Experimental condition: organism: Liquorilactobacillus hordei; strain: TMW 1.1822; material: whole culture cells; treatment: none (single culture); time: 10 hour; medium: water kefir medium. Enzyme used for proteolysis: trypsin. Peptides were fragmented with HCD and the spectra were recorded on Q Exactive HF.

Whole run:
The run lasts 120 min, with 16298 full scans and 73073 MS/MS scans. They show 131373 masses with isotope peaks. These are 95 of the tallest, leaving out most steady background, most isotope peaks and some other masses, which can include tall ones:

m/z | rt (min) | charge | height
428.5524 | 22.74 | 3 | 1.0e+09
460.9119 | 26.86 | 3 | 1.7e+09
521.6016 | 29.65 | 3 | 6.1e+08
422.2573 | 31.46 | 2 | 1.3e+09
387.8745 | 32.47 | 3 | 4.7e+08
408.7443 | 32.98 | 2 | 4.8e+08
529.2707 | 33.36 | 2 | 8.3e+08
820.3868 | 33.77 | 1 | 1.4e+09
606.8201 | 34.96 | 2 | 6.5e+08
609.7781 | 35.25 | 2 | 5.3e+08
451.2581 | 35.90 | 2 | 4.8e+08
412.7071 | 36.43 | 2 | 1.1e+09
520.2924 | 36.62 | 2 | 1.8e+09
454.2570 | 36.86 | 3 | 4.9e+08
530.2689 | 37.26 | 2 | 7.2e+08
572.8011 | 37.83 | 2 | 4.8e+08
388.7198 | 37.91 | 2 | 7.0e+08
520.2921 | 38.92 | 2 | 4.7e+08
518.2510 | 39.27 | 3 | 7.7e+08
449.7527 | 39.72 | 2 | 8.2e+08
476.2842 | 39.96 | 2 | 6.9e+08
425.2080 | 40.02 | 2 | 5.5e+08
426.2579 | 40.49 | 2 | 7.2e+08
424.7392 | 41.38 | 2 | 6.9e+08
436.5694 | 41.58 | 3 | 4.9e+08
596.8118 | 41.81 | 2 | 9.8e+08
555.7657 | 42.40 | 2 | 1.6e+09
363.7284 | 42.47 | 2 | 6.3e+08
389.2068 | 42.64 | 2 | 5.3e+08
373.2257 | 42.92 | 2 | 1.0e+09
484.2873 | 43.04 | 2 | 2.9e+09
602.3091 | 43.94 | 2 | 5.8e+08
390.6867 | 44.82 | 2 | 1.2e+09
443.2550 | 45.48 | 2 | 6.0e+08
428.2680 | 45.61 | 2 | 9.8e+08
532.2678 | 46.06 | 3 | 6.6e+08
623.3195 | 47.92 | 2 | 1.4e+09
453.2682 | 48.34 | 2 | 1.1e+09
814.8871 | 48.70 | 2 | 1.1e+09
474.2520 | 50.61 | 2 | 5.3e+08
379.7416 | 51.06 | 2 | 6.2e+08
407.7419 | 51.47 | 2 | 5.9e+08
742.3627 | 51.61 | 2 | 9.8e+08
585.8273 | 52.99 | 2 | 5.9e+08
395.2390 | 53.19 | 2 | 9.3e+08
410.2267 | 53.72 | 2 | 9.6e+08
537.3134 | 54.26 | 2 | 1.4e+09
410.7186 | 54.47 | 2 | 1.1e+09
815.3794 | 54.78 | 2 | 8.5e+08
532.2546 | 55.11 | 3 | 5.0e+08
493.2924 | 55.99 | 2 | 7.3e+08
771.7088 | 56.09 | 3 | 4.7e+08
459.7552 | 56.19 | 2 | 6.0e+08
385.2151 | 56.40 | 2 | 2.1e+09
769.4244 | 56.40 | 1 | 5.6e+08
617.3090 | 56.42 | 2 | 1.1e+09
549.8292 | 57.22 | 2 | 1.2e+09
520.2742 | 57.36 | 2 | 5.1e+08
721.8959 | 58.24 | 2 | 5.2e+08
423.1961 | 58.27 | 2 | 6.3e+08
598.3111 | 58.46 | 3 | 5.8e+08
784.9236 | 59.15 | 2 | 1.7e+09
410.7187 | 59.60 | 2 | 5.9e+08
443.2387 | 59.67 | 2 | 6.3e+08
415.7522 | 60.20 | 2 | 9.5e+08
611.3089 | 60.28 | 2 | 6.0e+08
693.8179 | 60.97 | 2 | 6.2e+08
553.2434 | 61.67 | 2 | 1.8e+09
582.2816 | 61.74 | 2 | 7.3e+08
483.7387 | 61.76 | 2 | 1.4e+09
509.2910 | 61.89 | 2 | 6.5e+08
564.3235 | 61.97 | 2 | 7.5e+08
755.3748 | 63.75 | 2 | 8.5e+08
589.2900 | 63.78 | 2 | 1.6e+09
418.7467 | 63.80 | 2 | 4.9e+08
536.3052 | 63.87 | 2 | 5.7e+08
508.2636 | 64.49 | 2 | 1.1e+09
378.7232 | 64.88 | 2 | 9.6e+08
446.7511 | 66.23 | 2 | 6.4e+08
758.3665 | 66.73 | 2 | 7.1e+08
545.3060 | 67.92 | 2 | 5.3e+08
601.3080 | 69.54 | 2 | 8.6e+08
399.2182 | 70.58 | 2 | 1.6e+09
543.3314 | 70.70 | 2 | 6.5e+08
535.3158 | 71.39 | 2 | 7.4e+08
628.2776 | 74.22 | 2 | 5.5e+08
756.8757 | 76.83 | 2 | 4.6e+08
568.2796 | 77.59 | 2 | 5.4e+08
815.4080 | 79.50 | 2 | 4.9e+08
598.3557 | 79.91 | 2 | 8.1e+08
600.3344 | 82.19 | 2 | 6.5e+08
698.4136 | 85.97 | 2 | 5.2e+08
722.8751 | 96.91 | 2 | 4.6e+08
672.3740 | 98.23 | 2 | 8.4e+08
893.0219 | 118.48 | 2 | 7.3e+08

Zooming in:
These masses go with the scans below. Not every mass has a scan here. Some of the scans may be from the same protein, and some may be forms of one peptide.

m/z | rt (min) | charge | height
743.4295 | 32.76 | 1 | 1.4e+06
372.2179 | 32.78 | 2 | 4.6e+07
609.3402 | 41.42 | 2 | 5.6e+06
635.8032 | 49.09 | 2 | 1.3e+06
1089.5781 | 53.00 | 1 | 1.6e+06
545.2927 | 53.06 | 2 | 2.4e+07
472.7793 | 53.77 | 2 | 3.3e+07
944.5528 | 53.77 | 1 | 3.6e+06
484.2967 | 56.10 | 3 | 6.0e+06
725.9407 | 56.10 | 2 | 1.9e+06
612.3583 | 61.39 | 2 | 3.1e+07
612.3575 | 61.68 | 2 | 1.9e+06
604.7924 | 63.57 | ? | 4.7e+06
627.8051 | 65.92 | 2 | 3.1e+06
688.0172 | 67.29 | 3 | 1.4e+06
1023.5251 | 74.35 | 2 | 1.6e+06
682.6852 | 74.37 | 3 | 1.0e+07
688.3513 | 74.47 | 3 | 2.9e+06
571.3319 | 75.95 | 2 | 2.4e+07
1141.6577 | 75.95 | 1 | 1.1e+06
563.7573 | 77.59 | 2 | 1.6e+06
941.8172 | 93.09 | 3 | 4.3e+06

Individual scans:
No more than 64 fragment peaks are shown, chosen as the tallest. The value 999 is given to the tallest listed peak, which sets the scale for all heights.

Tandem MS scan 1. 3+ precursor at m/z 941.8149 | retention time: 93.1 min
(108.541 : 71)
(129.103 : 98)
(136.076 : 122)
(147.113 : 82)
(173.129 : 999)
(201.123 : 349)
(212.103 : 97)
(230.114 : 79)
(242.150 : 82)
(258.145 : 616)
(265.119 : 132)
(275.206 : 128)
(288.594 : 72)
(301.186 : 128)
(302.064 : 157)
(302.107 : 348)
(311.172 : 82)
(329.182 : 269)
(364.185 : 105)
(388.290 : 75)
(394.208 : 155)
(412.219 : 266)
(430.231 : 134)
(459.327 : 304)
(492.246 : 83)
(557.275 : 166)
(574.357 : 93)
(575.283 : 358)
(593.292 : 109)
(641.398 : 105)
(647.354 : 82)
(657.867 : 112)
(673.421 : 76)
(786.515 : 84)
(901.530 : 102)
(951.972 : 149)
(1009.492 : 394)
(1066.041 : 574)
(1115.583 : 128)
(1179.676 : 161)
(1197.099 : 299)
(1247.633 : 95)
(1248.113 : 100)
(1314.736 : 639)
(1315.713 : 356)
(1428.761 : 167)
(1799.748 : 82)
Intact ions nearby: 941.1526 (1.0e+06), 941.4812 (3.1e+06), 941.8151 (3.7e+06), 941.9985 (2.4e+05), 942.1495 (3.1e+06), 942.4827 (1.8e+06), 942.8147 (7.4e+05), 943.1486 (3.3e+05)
Ranked matches:
#1 SLGATYVLN(deam)GGQTMNPSTQDIVDAIKK isolated at M+1 [fairly confident]
Protein: DhaL domain-containing protein (BSQ49_07610, A0A3S6QSD2, Liquorilactobacillus hordei)
Annotated peaks:
- 147.113: y1
- 275.206: y2
- 388.290: y3
- 459.327: y4
- 574.357: y5
- 673.421: y6
- 786.515: y7
- 901.530: y8
- 1314.736: y12
- 657.867: y12(2+)
- 1428.761: y13
- 951.972: y18(2+)
- 1009.492: y19(2+)
- 1066.041: y20(2+)
- 1115.583: y21(2+)
- 1197.099: y22(2+)
- 1247.633: y23(2+)
- 201.123: b2
- 258.145: b3
- 329.182: b4
- 430.231: b5
- 593.292: b6
- 129.103: y1-H2O
- 311.172: b4-H2O
- 412.219: b5-H2O
- 575.283: b6-H2O
- 173.129: a2
- 301.186: a4
- 212.103: internal NP
- 230.114: internal QT
- 242.150: internal LGA
- 265.119: internal TY
- 364.185: internal TYV
- 136.076: immonium Y

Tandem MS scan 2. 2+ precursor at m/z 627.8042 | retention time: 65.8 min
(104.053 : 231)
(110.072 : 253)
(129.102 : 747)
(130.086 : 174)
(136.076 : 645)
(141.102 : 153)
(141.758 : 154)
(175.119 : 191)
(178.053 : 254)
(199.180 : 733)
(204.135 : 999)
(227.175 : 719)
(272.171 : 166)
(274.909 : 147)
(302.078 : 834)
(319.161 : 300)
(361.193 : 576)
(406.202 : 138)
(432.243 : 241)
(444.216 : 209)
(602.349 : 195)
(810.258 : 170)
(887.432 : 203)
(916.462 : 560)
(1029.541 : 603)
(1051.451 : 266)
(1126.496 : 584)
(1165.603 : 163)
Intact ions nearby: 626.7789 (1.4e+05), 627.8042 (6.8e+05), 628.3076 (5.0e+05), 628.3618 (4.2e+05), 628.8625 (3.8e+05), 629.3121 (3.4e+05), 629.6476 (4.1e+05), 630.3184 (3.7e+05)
Ranked matches:
#1 KDDYMGIIDGK [confident]
Protein: DhaL domain-containing protein (BSQ49_07610, A0A3S6QSD2, Liquorilactobacillus hordei)
Annotated peaks:
- 204.135: y2
- 319.161: y3
- 432.243: y4
- 602.349: y6
- 1126.496: y10
- 129.102: y1-H2O
- 130.086: y1-NH3
- 104.053: immonium M
- 136.076: immonium Y

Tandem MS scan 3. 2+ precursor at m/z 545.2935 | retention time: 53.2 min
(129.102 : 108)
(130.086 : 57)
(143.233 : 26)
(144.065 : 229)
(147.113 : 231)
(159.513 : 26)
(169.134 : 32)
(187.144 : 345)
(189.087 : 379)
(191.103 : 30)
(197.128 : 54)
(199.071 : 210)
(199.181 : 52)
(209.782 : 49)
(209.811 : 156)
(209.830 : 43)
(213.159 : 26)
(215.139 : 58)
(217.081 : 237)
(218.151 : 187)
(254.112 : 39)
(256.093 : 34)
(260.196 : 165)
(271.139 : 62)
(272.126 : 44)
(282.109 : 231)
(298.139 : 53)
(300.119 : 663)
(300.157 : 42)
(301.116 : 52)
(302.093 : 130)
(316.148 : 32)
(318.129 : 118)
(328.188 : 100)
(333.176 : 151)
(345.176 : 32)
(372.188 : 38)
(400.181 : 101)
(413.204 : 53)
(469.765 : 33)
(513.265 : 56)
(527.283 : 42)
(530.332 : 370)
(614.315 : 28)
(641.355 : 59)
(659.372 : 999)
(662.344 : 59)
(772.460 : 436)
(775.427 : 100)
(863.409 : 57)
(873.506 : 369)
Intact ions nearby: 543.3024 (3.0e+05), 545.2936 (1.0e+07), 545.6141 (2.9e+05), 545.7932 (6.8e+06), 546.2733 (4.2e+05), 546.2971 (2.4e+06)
Ranked matches:
#1 DTTIEGNVIK [confident]
Protein: DhaL domain-containing protein (BSQ49_07610, A0A3S6QSD2, Liquorilactobacillus hordei)
Annotated peaks:
- 147.113: y1
- 260.196: y2
- 530.332: y5
- 659.372: y6
- 772.460: y7
- 873.506: y8
- 217.081: b2
- 318.129: b3
- 129.102: y1-H2O
- 130.086: y1-NH3
- 641.355: y6-H2O
- 199.071: b2-H2O
- 300.119: b3-H2O
- 413.204: b4-H2O
- 189.087: a2
- 187.144: internal TI-CO
- 197.128: internal TI-H2O
- 213.159: internal VI
- 215.139: internal TI
- 271.139: internal GNV
- 300.157: internal IEG
- 301.116: internal EGN
- 400.181: internal EGNV

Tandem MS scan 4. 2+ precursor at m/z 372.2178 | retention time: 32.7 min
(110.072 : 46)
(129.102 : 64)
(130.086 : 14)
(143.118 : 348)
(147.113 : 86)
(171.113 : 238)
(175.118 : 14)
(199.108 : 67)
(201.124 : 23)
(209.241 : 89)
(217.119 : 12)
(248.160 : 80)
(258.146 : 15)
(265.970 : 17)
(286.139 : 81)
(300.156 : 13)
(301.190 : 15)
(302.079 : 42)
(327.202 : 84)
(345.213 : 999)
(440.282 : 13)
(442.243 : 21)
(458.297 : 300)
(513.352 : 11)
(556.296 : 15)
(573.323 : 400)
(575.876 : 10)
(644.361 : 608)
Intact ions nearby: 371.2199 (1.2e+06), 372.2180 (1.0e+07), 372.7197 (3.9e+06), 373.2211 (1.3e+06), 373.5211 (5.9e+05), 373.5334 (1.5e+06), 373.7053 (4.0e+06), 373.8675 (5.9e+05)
Ranked matches:
#1 VADIPTK [confident]
Protein: DhaL domain-containing protein (BSQ49_07610, A0A3S6QSD2, Liquorilactobacillus hordei)
Annotated peaks:
- 147.113: y1
- 248.160: y2
- 345.213: y3
- 458.297: y4
- 573.323: y5
- 644.361: y6
- 171.113: b2
- 286.139: b3
- 129.102: y1-H2O
- 130.086: y1-NH3
- 327.202: y3-H2O
- 440.282: y4-H2O
- 556.296: y5-NH3
- 143.118: a2
- 258.146: a3
- 199.108: internal PT
- 300.156: internal ADI

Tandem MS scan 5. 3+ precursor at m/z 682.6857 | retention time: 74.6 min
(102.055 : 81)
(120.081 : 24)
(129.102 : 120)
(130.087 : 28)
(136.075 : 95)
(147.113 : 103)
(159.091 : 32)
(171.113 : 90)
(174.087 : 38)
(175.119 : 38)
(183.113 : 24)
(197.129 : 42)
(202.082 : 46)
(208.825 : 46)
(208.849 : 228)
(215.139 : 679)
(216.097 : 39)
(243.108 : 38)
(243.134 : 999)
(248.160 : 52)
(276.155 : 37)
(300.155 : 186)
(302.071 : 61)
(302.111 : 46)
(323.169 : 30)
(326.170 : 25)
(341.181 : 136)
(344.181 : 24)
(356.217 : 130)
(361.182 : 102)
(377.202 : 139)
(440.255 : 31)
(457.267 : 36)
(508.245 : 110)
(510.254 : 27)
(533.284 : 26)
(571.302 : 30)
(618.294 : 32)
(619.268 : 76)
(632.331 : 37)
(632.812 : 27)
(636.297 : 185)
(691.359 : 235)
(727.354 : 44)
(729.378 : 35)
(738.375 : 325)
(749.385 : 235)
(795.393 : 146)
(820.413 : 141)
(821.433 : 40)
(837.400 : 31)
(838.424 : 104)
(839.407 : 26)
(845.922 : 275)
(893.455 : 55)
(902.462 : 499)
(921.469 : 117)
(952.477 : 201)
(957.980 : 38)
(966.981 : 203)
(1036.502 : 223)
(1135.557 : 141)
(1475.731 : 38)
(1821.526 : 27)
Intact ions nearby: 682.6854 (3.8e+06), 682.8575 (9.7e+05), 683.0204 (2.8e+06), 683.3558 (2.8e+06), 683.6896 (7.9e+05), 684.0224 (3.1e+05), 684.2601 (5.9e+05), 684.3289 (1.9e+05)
Ranked matches:
#1 IELTNPDKVDTAIQMTEK [confident]
Protein: DhaL domain-containing protein (BSQ49_07610, A0A3S6QSD2, Liquorilactobacillus hordei)
Annotated peaks:
- 147.113: y1
- 276.155: y2
- 377.202: y3
- 508.245: y4
- 636.297: y5
- 749.385: y6
- 820.413: y7
- 921.469: y8
- 1036.502: y9
- 1135.557: y10
- 632.331: y11(2+)
- 1475.731: y13
- 738.375: y13(2+)
- 795.393: y14(2+)
- 845.922: y15(2+)
- 902.462: y16(2+)
- 966.981: y17(2+)
- 243.134: b2
- 356.217: b3
- 457.267: b4
- 571.302: b5
- 129.102: y1-H2O
- 130.087: y1-NH3
- 618.294: y5-H2O
- 619.268: y5-NH3
- 729.378: y13-H2O(2+)
- 837.400: y15-NH3(2+)
- 957.980: y17-H2O(2+)
- 893.455: b8-H2O
- 215.139: a2
- 216.097: internal TN
- 326.170: internal ELT-H2O
- 341.181: internal PDK
- 344.181: internal ELT
- 102.055: immonium E

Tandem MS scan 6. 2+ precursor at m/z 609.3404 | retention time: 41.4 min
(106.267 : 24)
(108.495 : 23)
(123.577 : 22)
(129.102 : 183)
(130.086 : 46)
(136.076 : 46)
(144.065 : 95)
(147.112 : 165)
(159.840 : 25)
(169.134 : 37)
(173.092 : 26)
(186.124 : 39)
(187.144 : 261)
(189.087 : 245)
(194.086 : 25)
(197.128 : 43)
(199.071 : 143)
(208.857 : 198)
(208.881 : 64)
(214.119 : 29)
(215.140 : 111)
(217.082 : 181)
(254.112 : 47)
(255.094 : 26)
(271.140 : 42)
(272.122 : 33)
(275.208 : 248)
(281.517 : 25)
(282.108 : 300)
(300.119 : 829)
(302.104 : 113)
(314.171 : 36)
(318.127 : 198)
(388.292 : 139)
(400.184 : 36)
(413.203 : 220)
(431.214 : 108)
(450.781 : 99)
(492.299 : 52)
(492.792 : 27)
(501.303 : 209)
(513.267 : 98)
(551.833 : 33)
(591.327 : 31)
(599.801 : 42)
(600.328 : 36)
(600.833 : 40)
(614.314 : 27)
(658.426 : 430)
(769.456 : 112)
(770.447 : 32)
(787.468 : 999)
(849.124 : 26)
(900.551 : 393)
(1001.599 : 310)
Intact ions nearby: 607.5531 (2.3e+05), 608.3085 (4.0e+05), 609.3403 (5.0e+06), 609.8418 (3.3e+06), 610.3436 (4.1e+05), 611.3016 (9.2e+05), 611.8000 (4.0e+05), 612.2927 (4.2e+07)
Compared with scan 3, this peptide measures about 128.09 Da heavier. Recurring here: scan 3's b2, b3 and y1. Shifted by that mass: scan 3's y2 to 388.292 (y3 here), y5 to 658.426 (y6 here), y6 to 787.468 (y7 here), y7 to 900.551 (y8 here), y8 to 1001.599 (y9 here).
Ranked matches:
#1 DTTIEGNVIKK [confident]
Protein: DhaL domain-containing protein (BSQ49_07610, A0A3S6QSD2, Liquorilactobacillus hordei)
Annotated peaks:
- 147.112: y1
- 275.208: y2
- 388.292: y3
- 658.426: y6
- 787.468: y7
- 900.551: y8
- 450.781: y8(2+)
- 1001.599: y9
- 501.303: y9(2+)
- 217.082: b2
- 318.127: b3
- 431.214: b4
- 129.102: y1-H2O
- 130.086: y1-NH3
- 769.456: y7-H2O
- 770.447: y7-NH3
- 492.299: y9-H2O(2+)
- 492.792: y9-NH3(2+)
- 199.071: b2-H2O
- 300.119: b3-H2O
- 413.203: b4-H2O
- 189.087: a2
- 600.833: precursor-NH3(2+)
- 186.124: internal NV-CO
- 187.144: internal TI-CO
- 197.128: internal TI-H2O
- 214.119: internal NV
- 215.140: internal TI
- 271.140: internal GNV
- 400.184: internal EGNV

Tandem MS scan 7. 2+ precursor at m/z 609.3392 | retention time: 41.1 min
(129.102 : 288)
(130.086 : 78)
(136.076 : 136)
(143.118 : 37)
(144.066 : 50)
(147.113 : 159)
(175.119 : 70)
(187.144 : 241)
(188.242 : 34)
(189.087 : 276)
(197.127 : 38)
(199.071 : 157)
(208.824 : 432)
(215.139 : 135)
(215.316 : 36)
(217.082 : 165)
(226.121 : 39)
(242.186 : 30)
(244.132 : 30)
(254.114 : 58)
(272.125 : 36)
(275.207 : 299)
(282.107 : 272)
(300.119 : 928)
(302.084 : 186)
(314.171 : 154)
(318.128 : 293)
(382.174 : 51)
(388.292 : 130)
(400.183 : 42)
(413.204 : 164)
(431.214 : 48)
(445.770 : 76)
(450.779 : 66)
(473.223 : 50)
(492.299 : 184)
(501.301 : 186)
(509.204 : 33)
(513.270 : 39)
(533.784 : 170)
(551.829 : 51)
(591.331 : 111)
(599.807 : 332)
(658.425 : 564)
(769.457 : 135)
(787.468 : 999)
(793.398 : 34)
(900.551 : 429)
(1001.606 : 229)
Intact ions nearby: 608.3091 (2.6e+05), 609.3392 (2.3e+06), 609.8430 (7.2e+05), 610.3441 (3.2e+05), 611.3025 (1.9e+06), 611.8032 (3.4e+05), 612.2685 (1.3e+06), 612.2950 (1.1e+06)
Same precursor as scan 6 and at about the same time. Recurring here: scan 6's y2, y3, y6, y7, y8, y8(2+), y9 and y9(2+).
Ranked matches:
#1 DTTIEGNVIKK [confident]
Protein: DhaL domain-containing protein (BSQ49_07610, A0A3S6QSD2, Liquorilactobacillus hordei)
Annotated peaks:
- 147.113: y1
- 275.207: y2
- 388.292: y3
- 658.425: y6
- 787.468: y7
- 900.551: y8
- 450.779: y8(2+)
- 1001.606: y9
- 501.301: y9(2+)
- 551.829: y10(2+)
- 217.082: b2
- 318.128: b3
- 431.214: b4
- 129.102: y1-H2O
- 130.086: y1-NH3
- 769.457: y7-H2O
- 492.299: y9-H2O(2+)
- 199.071: b2-H2O
- 300.119: b3-H2O
- 413.204: b4-H2O
- 189.087: a2
- 187.144: internal TI-CO
- 197.127: internal TI-H2O
- 215.139: internal TI
- 242.186: internal IK
- 400.183: internal EGNV

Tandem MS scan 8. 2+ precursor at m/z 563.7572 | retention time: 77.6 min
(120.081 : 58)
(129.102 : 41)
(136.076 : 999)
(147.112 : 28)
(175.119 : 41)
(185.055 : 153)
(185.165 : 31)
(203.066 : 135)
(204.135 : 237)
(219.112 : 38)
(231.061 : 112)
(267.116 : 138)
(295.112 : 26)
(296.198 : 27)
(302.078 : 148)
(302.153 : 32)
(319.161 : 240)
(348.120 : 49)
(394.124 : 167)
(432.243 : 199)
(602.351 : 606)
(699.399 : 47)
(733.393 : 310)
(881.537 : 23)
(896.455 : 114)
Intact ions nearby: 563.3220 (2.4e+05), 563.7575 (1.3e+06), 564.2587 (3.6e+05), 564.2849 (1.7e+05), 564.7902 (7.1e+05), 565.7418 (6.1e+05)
Compared with scan 2, the neutral mass is about 128.09 Da lighter. Shared peaks include that scan's y2, y3, y4 and y6.
Ranked matches:
#1 DDYMGIIDGK [confident]
Protein: DhaL domain-containing protein (BSQ49_07610, A0A3S6QSD2, Liquorilactobacillus hordei)
Annotated peaks:
- 147.112: y1
- 204.135: y2
- 319.161: y3
- 432.243: y4
- 602.351: y6
- 733.393: y7
- 896.455: y8
- 231.061: b2
- 394.124: b3
- 129.102: y1-H2O
- 203.066: a2
- 267.116: internal YM-CO
- 295.112: internal YM
- 302.153: internal MGI
- 136.076: immonium Y

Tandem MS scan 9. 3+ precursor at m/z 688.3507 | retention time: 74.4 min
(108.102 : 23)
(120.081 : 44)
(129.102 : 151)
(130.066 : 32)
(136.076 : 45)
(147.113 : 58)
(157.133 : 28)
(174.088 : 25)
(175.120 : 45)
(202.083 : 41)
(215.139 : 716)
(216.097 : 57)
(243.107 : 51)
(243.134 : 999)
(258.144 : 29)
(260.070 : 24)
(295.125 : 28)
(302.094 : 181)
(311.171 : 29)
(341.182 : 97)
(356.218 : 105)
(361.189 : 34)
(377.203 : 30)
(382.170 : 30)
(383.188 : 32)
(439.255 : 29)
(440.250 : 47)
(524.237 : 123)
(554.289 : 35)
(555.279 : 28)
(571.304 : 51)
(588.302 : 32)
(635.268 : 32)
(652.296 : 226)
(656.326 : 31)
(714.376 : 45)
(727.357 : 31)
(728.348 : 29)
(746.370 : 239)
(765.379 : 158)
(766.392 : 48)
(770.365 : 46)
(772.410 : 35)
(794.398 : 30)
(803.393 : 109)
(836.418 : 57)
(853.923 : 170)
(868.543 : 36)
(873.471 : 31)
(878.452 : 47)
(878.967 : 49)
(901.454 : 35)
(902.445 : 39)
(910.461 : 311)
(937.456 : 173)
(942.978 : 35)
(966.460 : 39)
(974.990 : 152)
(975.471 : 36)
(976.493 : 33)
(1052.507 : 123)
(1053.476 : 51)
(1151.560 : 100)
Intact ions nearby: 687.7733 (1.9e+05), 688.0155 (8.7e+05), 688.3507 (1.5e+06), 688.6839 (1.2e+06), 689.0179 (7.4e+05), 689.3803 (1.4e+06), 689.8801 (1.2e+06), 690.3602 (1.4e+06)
Ranked matches:
#1 IELTNPDKVDTAIQM(ox)TEK isolated at M+1 [confident]
Protein: DhaL domain-containing protein (BSQ49_07610, A0A3S6QSD2, Liquorilactobacillus hordei)
Annotated peaks:
- 147.113: y1
- 377.203: y3
- 524.237: y4
- 652.296: y5
- 765.379: y6
- 383.188: y6(2+)
- 836.418: y7
- 937.456: y8
- 1151.560: y10
- 746.370: y13(2+)
- 803.393: y14(2+)
- 853.923: y15(2+)
- 910.461: y16(2+)
- 974.990: y17(2+)
- 243.134: b2
- 356.218: b3
- 571.304: b5
- 129.102: y1-H2O
- 258.144: y2-H2O
- 130.066: y2-NH3(2+)
- 588.302: y5-CH4SO
- 635.268: y5-NH3
- 873.471: y8-CH4SO
- 714.376: y13-CH4SO(2+)
- 794.398: y14-H2O(2+)
- 901.454: y16-H2O(2+)
- 942.978: y17-CH4SO(2+)
- 966.460: y17-NH3(2+)
- 439.255: b4-H2O
- 554.289: b5-NH3
- 215.139: a2
- 216.097: internal TN
- 341.182: internal PDK
- 440.250: internal PDKV
- 555.279: internal PDKVD
- 656.326: internal PDKVDT

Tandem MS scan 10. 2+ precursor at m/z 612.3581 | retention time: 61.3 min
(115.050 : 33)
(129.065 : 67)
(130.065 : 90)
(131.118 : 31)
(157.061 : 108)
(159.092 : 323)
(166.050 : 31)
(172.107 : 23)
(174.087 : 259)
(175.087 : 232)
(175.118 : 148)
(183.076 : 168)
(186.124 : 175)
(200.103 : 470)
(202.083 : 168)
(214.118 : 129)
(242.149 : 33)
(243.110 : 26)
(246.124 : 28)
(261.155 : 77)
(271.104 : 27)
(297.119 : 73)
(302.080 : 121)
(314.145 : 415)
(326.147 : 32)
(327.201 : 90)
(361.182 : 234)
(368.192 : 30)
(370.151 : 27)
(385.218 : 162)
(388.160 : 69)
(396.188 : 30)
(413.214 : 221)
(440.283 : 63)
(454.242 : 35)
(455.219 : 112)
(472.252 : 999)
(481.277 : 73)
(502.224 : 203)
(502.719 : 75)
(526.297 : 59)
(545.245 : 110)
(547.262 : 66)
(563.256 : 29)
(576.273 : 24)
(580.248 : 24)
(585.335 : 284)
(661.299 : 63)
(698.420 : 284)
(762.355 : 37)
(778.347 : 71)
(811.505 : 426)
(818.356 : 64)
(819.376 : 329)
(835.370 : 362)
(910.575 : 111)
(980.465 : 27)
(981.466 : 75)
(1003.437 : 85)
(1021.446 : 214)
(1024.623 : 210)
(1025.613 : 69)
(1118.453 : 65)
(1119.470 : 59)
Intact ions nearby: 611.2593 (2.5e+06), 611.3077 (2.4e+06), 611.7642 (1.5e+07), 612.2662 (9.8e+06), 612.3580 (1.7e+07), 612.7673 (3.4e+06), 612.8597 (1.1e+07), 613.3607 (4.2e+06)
Ranked matches:
#1 AQNVIILPNNK [confident]
Protein: DhaL domain-containing protein (BSQ49_07610, A0A3S6QSD2, Liquorilactobacillus hordei)
Annotated peaks:
- 261.155: y2
- 472.252: y4
- 585.335: y5
- 698.420: y6
- 811.505: y7
- 910.575: y8
- 1024.623: y9
- 200.103: b2
- 314.145: b3
- 413.214: b4
- 526.297: b5
- 454.242: y4-H2O
- 183.076: b2-NH3
- 297.119: b3-NH3
- 396.188: b4-NH3
- 172.107: a2
- 385.218: a4
- 186.124: internal NV-CO
- 214.118: internal NV
- 243.110: internal QN
- 326.147: internal PNN
- 327.201: internal NVI

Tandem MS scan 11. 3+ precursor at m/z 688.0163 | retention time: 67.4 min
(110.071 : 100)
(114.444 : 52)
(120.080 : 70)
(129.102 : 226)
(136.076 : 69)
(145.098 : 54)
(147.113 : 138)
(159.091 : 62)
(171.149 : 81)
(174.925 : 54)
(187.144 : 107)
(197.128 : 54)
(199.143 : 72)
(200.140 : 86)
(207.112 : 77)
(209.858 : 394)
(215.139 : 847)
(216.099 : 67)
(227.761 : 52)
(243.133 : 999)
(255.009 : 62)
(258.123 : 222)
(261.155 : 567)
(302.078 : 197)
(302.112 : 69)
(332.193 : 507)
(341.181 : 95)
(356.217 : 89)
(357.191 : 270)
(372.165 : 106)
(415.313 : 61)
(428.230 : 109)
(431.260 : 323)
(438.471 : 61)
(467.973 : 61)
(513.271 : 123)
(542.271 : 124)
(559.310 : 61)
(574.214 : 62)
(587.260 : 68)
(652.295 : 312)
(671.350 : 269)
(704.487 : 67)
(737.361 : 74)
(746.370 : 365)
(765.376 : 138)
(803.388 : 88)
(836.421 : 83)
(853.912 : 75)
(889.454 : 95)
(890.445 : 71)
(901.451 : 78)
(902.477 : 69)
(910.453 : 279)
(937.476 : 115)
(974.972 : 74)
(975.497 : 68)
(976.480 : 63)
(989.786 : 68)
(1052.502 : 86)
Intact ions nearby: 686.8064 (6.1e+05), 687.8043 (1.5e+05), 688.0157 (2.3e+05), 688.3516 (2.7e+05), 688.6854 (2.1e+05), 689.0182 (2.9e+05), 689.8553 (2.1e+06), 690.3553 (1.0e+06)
Against scan 5, the neutral mass is about 15.99 Da heavier. The peaks in common include scan 5's b2, b3 and y1. Moved by the same mass: that scan's y5 to 652.295, y6 to 765.376, y7 to 836.421, y8 to 937.476, y9 to 1052.502.
Ranked matches:
#1 IELTNPDKVDTAIQM(ox)TEK [confident]
Protein: DhaL domain-containing protein (BSQ49_07610, A0A3S6QSD2, Liquorilactobacillus hordei)
Annotated peaks:
- 147.113: y1
- 652.295: y5
- 765.376: y6
- 836.421: y7
- 937.476: y8
- 1052.502: y9
- 746.370: y13(2+)
- 803.388: y14(2+)
- 853.912: y15(2+)
- 910.453: y16(2+)
- 974.972: y17(2+)
- 243.133: b2
- 356.217: b3
- 129.102: y1-H2O
- 737.361: y13-H2O(2+)
- 901.451: y16-H2O(2+)
- 215.139: a2
- 216.099: internal TN
- 341.181: internal PDK

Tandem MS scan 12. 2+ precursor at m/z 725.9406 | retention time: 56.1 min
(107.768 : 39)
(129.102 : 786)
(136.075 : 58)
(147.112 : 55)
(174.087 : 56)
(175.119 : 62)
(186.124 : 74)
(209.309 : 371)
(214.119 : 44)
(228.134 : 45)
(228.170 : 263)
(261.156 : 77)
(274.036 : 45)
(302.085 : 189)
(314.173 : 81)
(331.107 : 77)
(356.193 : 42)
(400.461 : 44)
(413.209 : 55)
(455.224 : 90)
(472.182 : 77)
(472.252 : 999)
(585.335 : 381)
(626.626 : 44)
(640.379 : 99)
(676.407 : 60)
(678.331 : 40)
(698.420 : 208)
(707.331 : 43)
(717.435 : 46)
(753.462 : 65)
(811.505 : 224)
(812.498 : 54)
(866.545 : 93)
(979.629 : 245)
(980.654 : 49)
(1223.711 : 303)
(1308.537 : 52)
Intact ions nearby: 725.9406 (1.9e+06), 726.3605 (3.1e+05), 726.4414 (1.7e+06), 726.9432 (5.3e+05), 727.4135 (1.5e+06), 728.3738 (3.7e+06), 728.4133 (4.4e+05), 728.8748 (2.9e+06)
Relative to scan 10, this peptide measures about 227.16 Da heavier. Recurring here: that scan's y2, y4, y5, y6 and y7. Moved by the same mass: scan 10's b4 to 640.379 (b6 here), b5 to 753.462 (b7 here).
Ranked matches:
#1 VKAQNVIILPNNK [confident]
Protein: DhaL domain-containing protein (BSQ49_07610, A0A3S6QSD2, Liquorilactobacillus hordei)
Annotated peaks:
- 147.112: y1
- 261.156: y2
- 472.252: y4
- 585.335: y5
- 698.420: y6
- 811.505: y7
- 1223.711: y11
- 676.407: y12(2+)
- 228.170: b2
- 640.379: b6
- 753.462: b7
- 866.545: b8
- 979.629: b9
- 129.102: y1-H2O
- 455.224: y4-NH3
- 186.124: internal NV-CO
- 214.119: internal NV

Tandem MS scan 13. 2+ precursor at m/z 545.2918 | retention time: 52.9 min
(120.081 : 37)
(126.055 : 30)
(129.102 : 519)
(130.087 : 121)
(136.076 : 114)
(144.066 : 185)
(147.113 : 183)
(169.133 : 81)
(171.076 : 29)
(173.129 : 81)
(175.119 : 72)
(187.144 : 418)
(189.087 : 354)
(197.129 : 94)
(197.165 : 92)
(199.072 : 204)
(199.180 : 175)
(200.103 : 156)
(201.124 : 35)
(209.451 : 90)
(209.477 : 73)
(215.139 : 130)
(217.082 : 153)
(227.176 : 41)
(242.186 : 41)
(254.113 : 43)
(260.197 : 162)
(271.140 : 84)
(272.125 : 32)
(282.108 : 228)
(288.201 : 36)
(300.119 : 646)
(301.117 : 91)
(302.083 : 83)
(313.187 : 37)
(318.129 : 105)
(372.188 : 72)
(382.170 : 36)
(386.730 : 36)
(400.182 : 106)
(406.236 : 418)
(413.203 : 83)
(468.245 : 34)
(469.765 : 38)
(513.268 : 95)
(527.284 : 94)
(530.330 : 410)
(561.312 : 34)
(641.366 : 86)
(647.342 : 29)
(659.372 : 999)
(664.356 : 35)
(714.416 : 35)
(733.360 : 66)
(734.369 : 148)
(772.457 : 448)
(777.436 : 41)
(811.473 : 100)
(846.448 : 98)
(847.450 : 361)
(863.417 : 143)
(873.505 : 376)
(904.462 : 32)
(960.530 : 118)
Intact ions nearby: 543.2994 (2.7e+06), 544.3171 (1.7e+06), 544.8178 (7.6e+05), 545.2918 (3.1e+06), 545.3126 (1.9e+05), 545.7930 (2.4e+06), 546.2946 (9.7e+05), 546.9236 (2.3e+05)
Same precursor as scan 3 and at about the same time. Recurring here: that scan's b2, b3, y1, y2, y5, y6, y7 and y8.
Ranked matches:
#1 DTTIEGNVIK [confident]
Protein: DhaL domain-containing protein (BSQ49_07610, A0A3S6QSD2, Liquorilactobacillus hordei)
Annotated peaks:
- 147.113: y1
- 260.197: y2
- 530.330: y5
- 659.372: y6
- 772.457: y7
- 386.730: y7(2+)
- 873.505: y8
- 217.082: b2
- 318.129: b3
- 129.102: y1-H2O
- 130.087: y1-NH3
- 242.186: y2-H2O
- 641.366: y6-H2O
- 199.072: b2-H2O
- 300.119: b3-H2O
- 413.203: b4-H2O
- 189.087: a2
- 187.144: internal TI-CO
- 197.129: internal TI-H2O
- 215.139: internal TI
- 271.140: internal GNV
- 301.117: internal EGN
- 400.182: internal EGNV

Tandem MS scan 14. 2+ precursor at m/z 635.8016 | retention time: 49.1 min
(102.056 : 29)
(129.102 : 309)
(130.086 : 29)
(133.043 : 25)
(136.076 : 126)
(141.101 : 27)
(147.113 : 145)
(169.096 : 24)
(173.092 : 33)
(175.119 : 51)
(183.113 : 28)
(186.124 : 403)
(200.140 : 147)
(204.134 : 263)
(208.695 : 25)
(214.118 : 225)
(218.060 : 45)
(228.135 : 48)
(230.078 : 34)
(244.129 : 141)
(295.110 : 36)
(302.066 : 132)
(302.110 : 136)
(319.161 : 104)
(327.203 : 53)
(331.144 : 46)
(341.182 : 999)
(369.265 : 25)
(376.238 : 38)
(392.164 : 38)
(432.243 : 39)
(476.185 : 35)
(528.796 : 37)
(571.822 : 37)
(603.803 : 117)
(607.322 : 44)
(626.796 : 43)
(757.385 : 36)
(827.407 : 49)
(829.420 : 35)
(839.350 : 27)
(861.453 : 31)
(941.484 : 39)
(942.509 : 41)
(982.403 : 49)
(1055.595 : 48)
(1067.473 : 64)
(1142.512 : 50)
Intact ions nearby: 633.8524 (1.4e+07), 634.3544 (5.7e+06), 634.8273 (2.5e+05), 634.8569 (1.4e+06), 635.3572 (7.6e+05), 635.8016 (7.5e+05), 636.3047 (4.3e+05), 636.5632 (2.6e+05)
Relative to scan 2, this peptide measures about 15.99 Da heavier. The peaks in common include that scan's y2, y3 and y4. Shifted by that mass: scan 2's y10 to 1142.512.
Ranked matches:
#1 KDDYM(ox)GIIDGK [confident]
Protein: DhaL domain-containing protein (BSQ49_07610, A0A3S6QSD2, Liquorilactobacillus hordei)
Annotated peaks:
- 147.113: y1
- 204.134: y2
- 319.161: y3
- 432.243: y4
- 1142.512: y10
- 244.129: b2
- 1067.473: b9
- 129.102: y1-H2O
- 130.086: y1-NH3
- 186.124: y2-H2O
- 603.803: precursor-CH4SO(2+)
- 626.796: precursor-H2O(2+)
- 136.076: immonium Y

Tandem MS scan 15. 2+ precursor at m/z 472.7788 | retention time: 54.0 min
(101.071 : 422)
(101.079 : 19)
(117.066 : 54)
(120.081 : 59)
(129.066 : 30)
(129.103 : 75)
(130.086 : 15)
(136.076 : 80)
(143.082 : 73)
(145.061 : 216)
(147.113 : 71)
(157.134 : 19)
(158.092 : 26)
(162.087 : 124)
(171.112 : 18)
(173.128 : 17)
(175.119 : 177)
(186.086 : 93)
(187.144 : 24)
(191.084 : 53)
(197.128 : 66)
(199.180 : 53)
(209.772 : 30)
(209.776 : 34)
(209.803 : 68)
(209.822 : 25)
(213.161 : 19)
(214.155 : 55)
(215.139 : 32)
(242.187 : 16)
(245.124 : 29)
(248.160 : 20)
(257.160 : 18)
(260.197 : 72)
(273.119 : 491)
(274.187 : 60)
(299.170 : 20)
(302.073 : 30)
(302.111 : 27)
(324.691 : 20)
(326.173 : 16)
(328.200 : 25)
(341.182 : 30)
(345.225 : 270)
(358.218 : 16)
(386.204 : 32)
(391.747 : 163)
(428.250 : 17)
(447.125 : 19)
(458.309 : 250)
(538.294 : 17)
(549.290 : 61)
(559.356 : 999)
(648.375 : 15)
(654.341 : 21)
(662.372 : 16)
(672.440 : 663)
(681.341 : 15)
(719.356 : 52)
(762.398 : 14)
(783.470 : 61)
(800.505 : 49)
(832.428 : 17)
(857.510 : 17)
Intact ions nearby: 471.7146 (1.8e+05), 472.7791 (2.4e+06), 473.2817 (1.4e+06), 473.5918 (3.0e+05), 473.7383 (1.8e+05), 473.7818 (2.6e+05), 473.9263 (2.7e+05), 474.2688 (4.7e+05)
Ranked matches:
#1 SGQITIAVR [confident]
Protein: DhaL domain-containing protein (BSQ49_07610, A0A3S6QSD2, Liquorilactobacillus hordei)
Annotated peaks:
- 175.119: y1
- 274.187: y2
- 345.225: y3
- 458.309: y4
- 559.356: y5
- 672.440: y6
- 800.505: y7
- 145.061: b2
- 273.119: b3
- 386.204: b4
- 158.092: y1-NH3
- 257.160: y2-NH3
- 328.200: y3-NH3
- 783.470: y7-NH3
- 391.747: y7-H2O(2+)
- 654.341: b7-NH3
- 117.066: a2
- 245.124: a3
- 171.112: internal AV
- 186.086: internal GQ
- 187.144: internal IT-CO
- 197.128: internal IT-H2O
- 215.139: internal IT
- 299.170: internal GQI
- 101.071: immonium Q

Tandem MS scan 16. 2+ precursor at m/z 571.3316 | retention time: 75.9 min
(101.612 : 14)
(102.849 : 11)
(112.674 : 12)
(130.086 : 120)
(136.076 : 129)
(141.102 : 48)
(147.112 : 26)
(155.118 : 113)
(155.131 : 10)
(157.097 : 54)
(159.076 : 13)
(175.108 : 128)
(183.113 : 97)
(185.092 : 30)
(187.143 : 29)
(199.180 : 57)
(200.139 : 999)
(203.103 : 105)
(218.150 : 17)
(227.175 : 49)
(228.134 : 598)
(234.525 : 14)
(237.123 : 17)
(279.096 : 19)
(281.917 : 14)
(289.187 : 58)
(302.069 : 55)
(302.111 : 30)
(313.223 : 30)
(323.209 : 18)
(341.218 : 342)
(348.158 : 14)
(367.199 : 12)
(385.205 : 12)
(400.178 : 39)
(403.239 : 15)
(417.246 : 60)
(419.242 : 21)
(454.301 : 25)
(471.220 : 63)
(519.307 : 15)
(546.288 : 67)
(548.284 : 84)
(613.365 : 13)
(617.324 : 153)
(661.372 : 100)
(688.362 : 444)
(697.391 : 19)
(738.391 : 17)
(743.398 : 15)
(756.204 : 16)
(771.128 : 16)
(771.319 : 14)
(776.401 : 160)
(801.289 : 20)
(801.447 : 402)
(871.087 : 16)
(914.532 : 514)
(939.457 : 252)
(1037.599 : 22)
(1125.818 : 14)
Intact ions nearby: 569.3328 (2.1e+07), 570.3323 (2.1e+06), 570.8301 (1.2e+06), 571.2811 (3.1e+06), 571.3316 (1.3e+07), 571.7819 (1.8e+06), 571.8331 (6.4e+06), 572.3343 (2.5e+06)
Ranked matches:
#1 NILLAAEQAAK [confident]
Protein: DhaL domain-containing protein (BSQ49_07610, A0A3S6QSD2, Liquorilactobacillus hordei)
Annotated peaks:
- 147.112: y1
- 218.150: y2
- 289.187: y3
- 417.246: y4
- 546.288: y5
- 617.324: y6
- 688.362: y7
- 801.447: y8
- 914.532: y9
- 228.134: b2
- 341.218: b3
- 454.301: b4
- 130.086: y1-NH3
- 323.209: b3-H2O
- 200.139: a2
- 313.223: a3
- 199.180: internal IL-CO
- 227.175: internal IL
Another precursor seems to contribute: TTYDIEMLR (2+, m/z 571.28): b2 203.103, y3 419.242, y4 548.284, y5 661.372, y6 776.401, y7 939.457

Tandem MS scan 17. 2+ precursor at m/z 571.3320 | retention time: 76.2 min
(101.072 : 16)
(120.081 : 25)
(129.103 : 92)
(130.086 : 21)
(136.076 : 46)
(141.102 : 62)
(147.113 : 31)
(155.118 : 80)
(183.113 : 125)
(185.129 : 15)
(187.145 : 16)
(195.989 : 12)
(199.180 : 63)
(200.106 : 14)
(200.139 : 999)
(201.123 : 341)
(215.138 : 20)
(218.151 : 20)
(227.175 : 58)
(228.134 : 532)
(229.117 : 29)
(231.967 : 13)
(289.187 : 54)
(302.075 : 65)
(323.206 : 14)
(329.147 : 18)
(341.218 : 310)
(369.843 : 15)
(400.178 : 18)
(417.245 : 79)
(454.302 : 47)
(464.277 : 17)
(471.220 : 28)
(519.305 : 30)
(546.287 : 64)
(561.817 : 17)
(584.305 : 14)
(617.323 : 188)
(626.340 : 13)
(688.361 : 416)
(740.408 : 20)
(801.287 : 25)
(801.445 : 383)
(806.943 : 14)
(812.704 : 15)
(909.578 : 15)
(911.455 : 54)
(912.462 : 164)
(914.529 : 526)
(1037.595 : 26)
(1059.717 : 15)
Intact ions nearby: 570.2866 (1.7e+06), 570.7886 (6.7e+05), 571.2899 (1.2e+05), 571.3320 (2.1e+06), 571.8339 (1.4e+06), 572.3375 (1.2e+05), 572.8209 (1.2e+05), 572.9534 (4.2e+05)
The same precursor as scan 16 and at about the same time. The peaks in common include that scan's y2, y3, y4, y5, y6, y7, y8 and y9.
Ranked matches:
#1 NILLAAEQAAK [confident]
Protein: DhaL domain-containing protein (BSQ49_07610, A0A3S6QSD2, Liquorilactobacillus hordei)
Annotated peaks:
- 147.113: y1
- 218.151: y2
- 289.187: y3
- 417.245: y4
- 546.287: y5
- 617.323: y6
- 688.361: y7
- 801.445: y8
- 914.529: y9
- 228.134: b2
- 341.218: b3
- 454.302: b4
- 129.103: y1-H2O
- 130.086: y1-NH3
- 201.123: y2-NH3
- 323.206: b3-H2O
- 200.139: a2
- 185.129: internal LA
- 199.180: internal IL-CO
- 227.175: internal IL
- 329.147: internal AEQ
- 101.072: immonium Q

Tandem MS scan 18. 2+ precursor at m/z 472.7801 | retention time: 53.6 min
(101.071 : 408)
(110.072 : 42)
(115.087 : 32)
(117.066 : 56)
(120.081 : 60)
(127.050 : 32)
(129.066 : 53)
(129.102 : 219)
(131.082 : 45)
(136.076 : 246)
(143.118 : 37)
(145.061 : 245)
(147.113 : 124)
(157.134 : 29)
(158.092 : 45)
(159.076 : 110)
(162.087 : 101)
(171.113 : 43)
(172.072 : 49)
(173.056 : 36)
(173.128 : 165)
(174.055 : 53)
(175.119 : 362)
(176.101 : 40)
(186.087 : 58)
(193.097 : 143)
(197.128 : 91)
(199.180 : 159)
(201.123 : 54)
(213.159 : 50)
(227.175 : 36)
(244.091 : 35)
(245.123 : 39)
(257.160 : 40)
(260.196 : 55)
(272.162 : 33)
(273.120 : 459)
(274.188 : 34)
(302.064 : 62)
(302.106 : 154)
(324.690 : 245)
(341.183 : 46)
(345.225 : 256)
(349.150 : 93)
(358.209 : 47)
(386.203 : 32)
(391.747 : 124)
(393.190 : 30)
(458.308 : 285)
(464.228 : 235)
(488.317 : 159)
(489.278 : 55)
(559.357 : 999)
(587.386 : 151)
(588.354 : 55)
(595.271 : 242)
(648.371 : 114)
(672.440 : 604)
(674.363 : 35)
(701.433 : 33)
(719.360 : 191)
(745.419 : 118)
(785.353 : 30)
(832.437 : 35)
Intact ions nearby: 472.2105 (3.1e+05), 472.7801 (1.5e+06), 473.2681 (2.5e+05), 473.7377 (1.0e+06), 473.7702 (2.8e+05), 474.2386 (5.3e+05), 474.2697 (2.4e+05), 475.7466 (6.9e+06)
Same precursor as scan 15 and at about the same time. The peaks in common include scan 15's b3, b4, y1, y2, y3, y4, y5 and y6.
Ranked matches:
#1 SGQITIAVR [confident]
Protein: DhaL domain-containing protein (BSQ49_07610, A0A3S6QSD2, Liquorilactobacillus hordei)
Annotated peaks:
- 175.119: y1
- 274.188: y2
- 345.225: y3
- 458.308: y4
- 559.357: y5
- 672.440: y6
- 145.061: b2
- 273.120: b3
- 386.203: b4
- 158.092: y1-NH3
- 257.160: y2-NH3
- 391.747: y7-H2O(2+)
- 127.050: b2-H2O
- 117.066: a2
- 245.123: a3
- 358.209: a4
- 143.118: internal AV-CO
- 171.113: internal AV
- 186.087: internal GQ
- 101.071: immonium Q

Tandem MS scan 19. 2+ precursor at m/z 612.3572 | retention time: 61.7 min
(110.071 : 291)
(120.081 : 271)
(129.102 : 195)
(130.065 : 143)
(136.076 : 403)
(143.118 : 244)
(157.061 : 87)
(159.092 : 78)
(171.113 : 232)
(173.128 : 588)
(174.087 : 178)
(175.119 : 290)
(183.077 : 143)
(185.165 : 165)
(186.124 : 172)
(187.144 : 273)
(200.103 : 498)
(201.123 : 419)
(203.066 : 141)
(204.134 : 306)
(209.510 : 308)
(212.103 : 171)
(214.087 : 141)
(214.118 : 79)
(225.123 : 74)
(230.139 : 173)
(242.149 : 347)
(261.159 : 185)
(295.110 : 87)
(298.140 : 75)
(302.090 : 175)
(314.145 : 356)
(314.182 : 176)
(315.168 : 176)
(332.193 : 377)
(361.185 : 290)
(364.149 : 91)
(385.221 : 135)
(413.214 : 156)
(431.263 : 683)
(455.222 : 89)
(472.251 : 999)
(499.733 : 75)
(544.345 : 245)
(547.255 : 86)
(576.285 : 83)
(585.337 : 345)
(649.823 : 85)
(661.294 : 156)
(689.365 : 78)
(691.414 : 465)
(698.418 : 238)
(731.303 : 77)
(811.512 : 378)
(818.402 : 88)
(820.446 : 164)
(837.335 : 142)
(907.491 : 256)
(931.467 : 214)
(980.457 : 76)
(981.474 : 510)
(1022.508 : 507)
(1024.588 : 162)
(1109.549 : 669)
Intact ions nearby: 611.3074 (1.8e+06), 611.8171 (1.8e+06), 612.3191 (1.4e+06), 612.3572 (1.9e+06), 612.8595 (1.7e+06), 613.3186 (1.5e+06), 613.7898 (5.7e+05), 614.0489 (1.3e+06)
The same precursor as scan 10 and at about the same time. Shared peaks include scan 10's b2, b3, b4, y2, y4, y5 and y6.
Ranked matches:
#1 AQNVIILPNNK [confident]
Protein: DhaL domain-containing protein (BSQ49_07610, A0A3S6QSD2, Liquorilactobacillus hordei)
Annotated peaks:
- 261.159: y2
- 472.251: y4
- 585.337: y5
- 698.418: y6
- 200.103: b2
- 314.145: b3
- 413.214: b4
- 129.102: y1-H2O
- 455.222: y4-NH3
- 183.077: b2-NH3
- 385.221: a4
Another precursor seems to contribute: ISDSEFIVQGK (2+, m/z 611.82): b2 201.123, y2 204.134, y3 332.193, y4 431.263, y5 544.345, y6 691.414, y8 907.491, y9 1022.508, y10 1109.549

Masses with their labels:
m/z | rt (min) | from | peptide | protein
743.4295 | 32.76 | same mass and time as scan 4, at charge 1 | VADIPTK | DhaL domain-containing protein (A0A3S6QSD2)
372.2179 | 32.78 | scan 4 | VADIPTK | DhaL domain-containing protein (A0A3S6QSD2)
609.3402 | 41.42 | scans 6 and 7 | DTTIEGNVIKK | DhaL domain-containing protein (A0A3S6QSD2)
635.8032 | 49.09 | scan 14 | KDDYM(ox)GIIDGK | DhaL domain-containing protein (A0A3S6QSD2)
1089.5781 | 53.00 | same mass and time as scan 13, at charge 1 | DTTIEGNVIK | DhaL domain-containing protein (A0A3S6QSD2)
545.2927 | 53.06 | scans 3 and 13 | DTTIEGNVIK | DhaL domain-containing protein (A0A3S6QSD2)
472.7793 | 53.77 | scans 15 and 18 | SGQITIAVR | DhaL domain-containing protein (A0A3S6QSD2)
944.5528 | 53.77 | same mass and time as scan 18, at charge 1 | SGQITIAVR | DhaL domain-containing protein (A0A3S6QSD2)
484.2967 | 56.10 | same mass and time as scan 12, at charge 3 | VKAQNVIILPNNK | DhaL domain-containing protein (A0A3S6QSD2)
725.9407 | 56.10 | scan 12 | VKAQNVIILPNNK | DhaL domain-containing protein (A0A3S6QSD2)
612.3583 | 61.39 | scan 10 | AQNVIILPNNK | DhaL domain-containing protein (A0A3S6QSD2)
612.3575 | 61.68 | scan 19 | AQNVIILPNNK | DhaL domain-containing protein (A0A3S6QSD2)
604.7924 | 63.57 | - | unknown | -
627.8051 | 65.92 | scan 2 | KDDYMGIIDGK | DhaL domain-containing protein (A0A3S6QSD2)
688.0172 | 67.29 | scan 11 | IELTNPDKVDTAIQM(ox)TEK | DhaL domain-containing protein (A0A3S6QSD2)
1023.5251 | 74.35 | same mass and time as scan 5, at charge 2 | IELTNPDKVDTAIQMTEK | DhaL domain-containing protein (A0A3S6QSD2)
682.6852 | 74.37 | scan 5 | IELTNPDKVDTAIQMTEK | DhaL domain-containing protein (A0A3S6QSD2)
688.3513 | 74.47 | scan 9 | IELTNPDKVDTAIQM(ox)TEK isolated at M+1 | DhaL domain-containing protein (A0A3S6QSD2)
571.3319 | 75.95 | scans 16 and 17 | NILLAAEQAAK | DhaL domain-containing protein (A0A3S6QSD2)
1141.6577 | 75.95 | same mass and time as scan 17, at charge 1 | NILLAAEQAAK | DhaL domain-containing protein (A0A3S6QSD2)
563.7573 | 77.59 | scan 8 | DDYMGIIDGK | DhaL domain-containing protein (A0A3S6QSD2)
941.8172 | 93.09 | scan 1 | SLGATYVLN(deam)GGQTMNPSTQDIVDAIKK isolated at M+1 | DhaL domain-containing protein (A0A3S6QSD2)

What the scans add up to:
- Scans 1, 2, 3, 4, 5, 6, 7, 8, 9, 10, 11, 12, 13, 14, 15, 16, 17, 18 and 19: 11 peptides of DhaL domain-containing protein (BSQ49_07610, A0A3S6QSD2, Liquorilactobacillus hordei). These scans cover residues 365-422 and 461-508 of its 563 residues.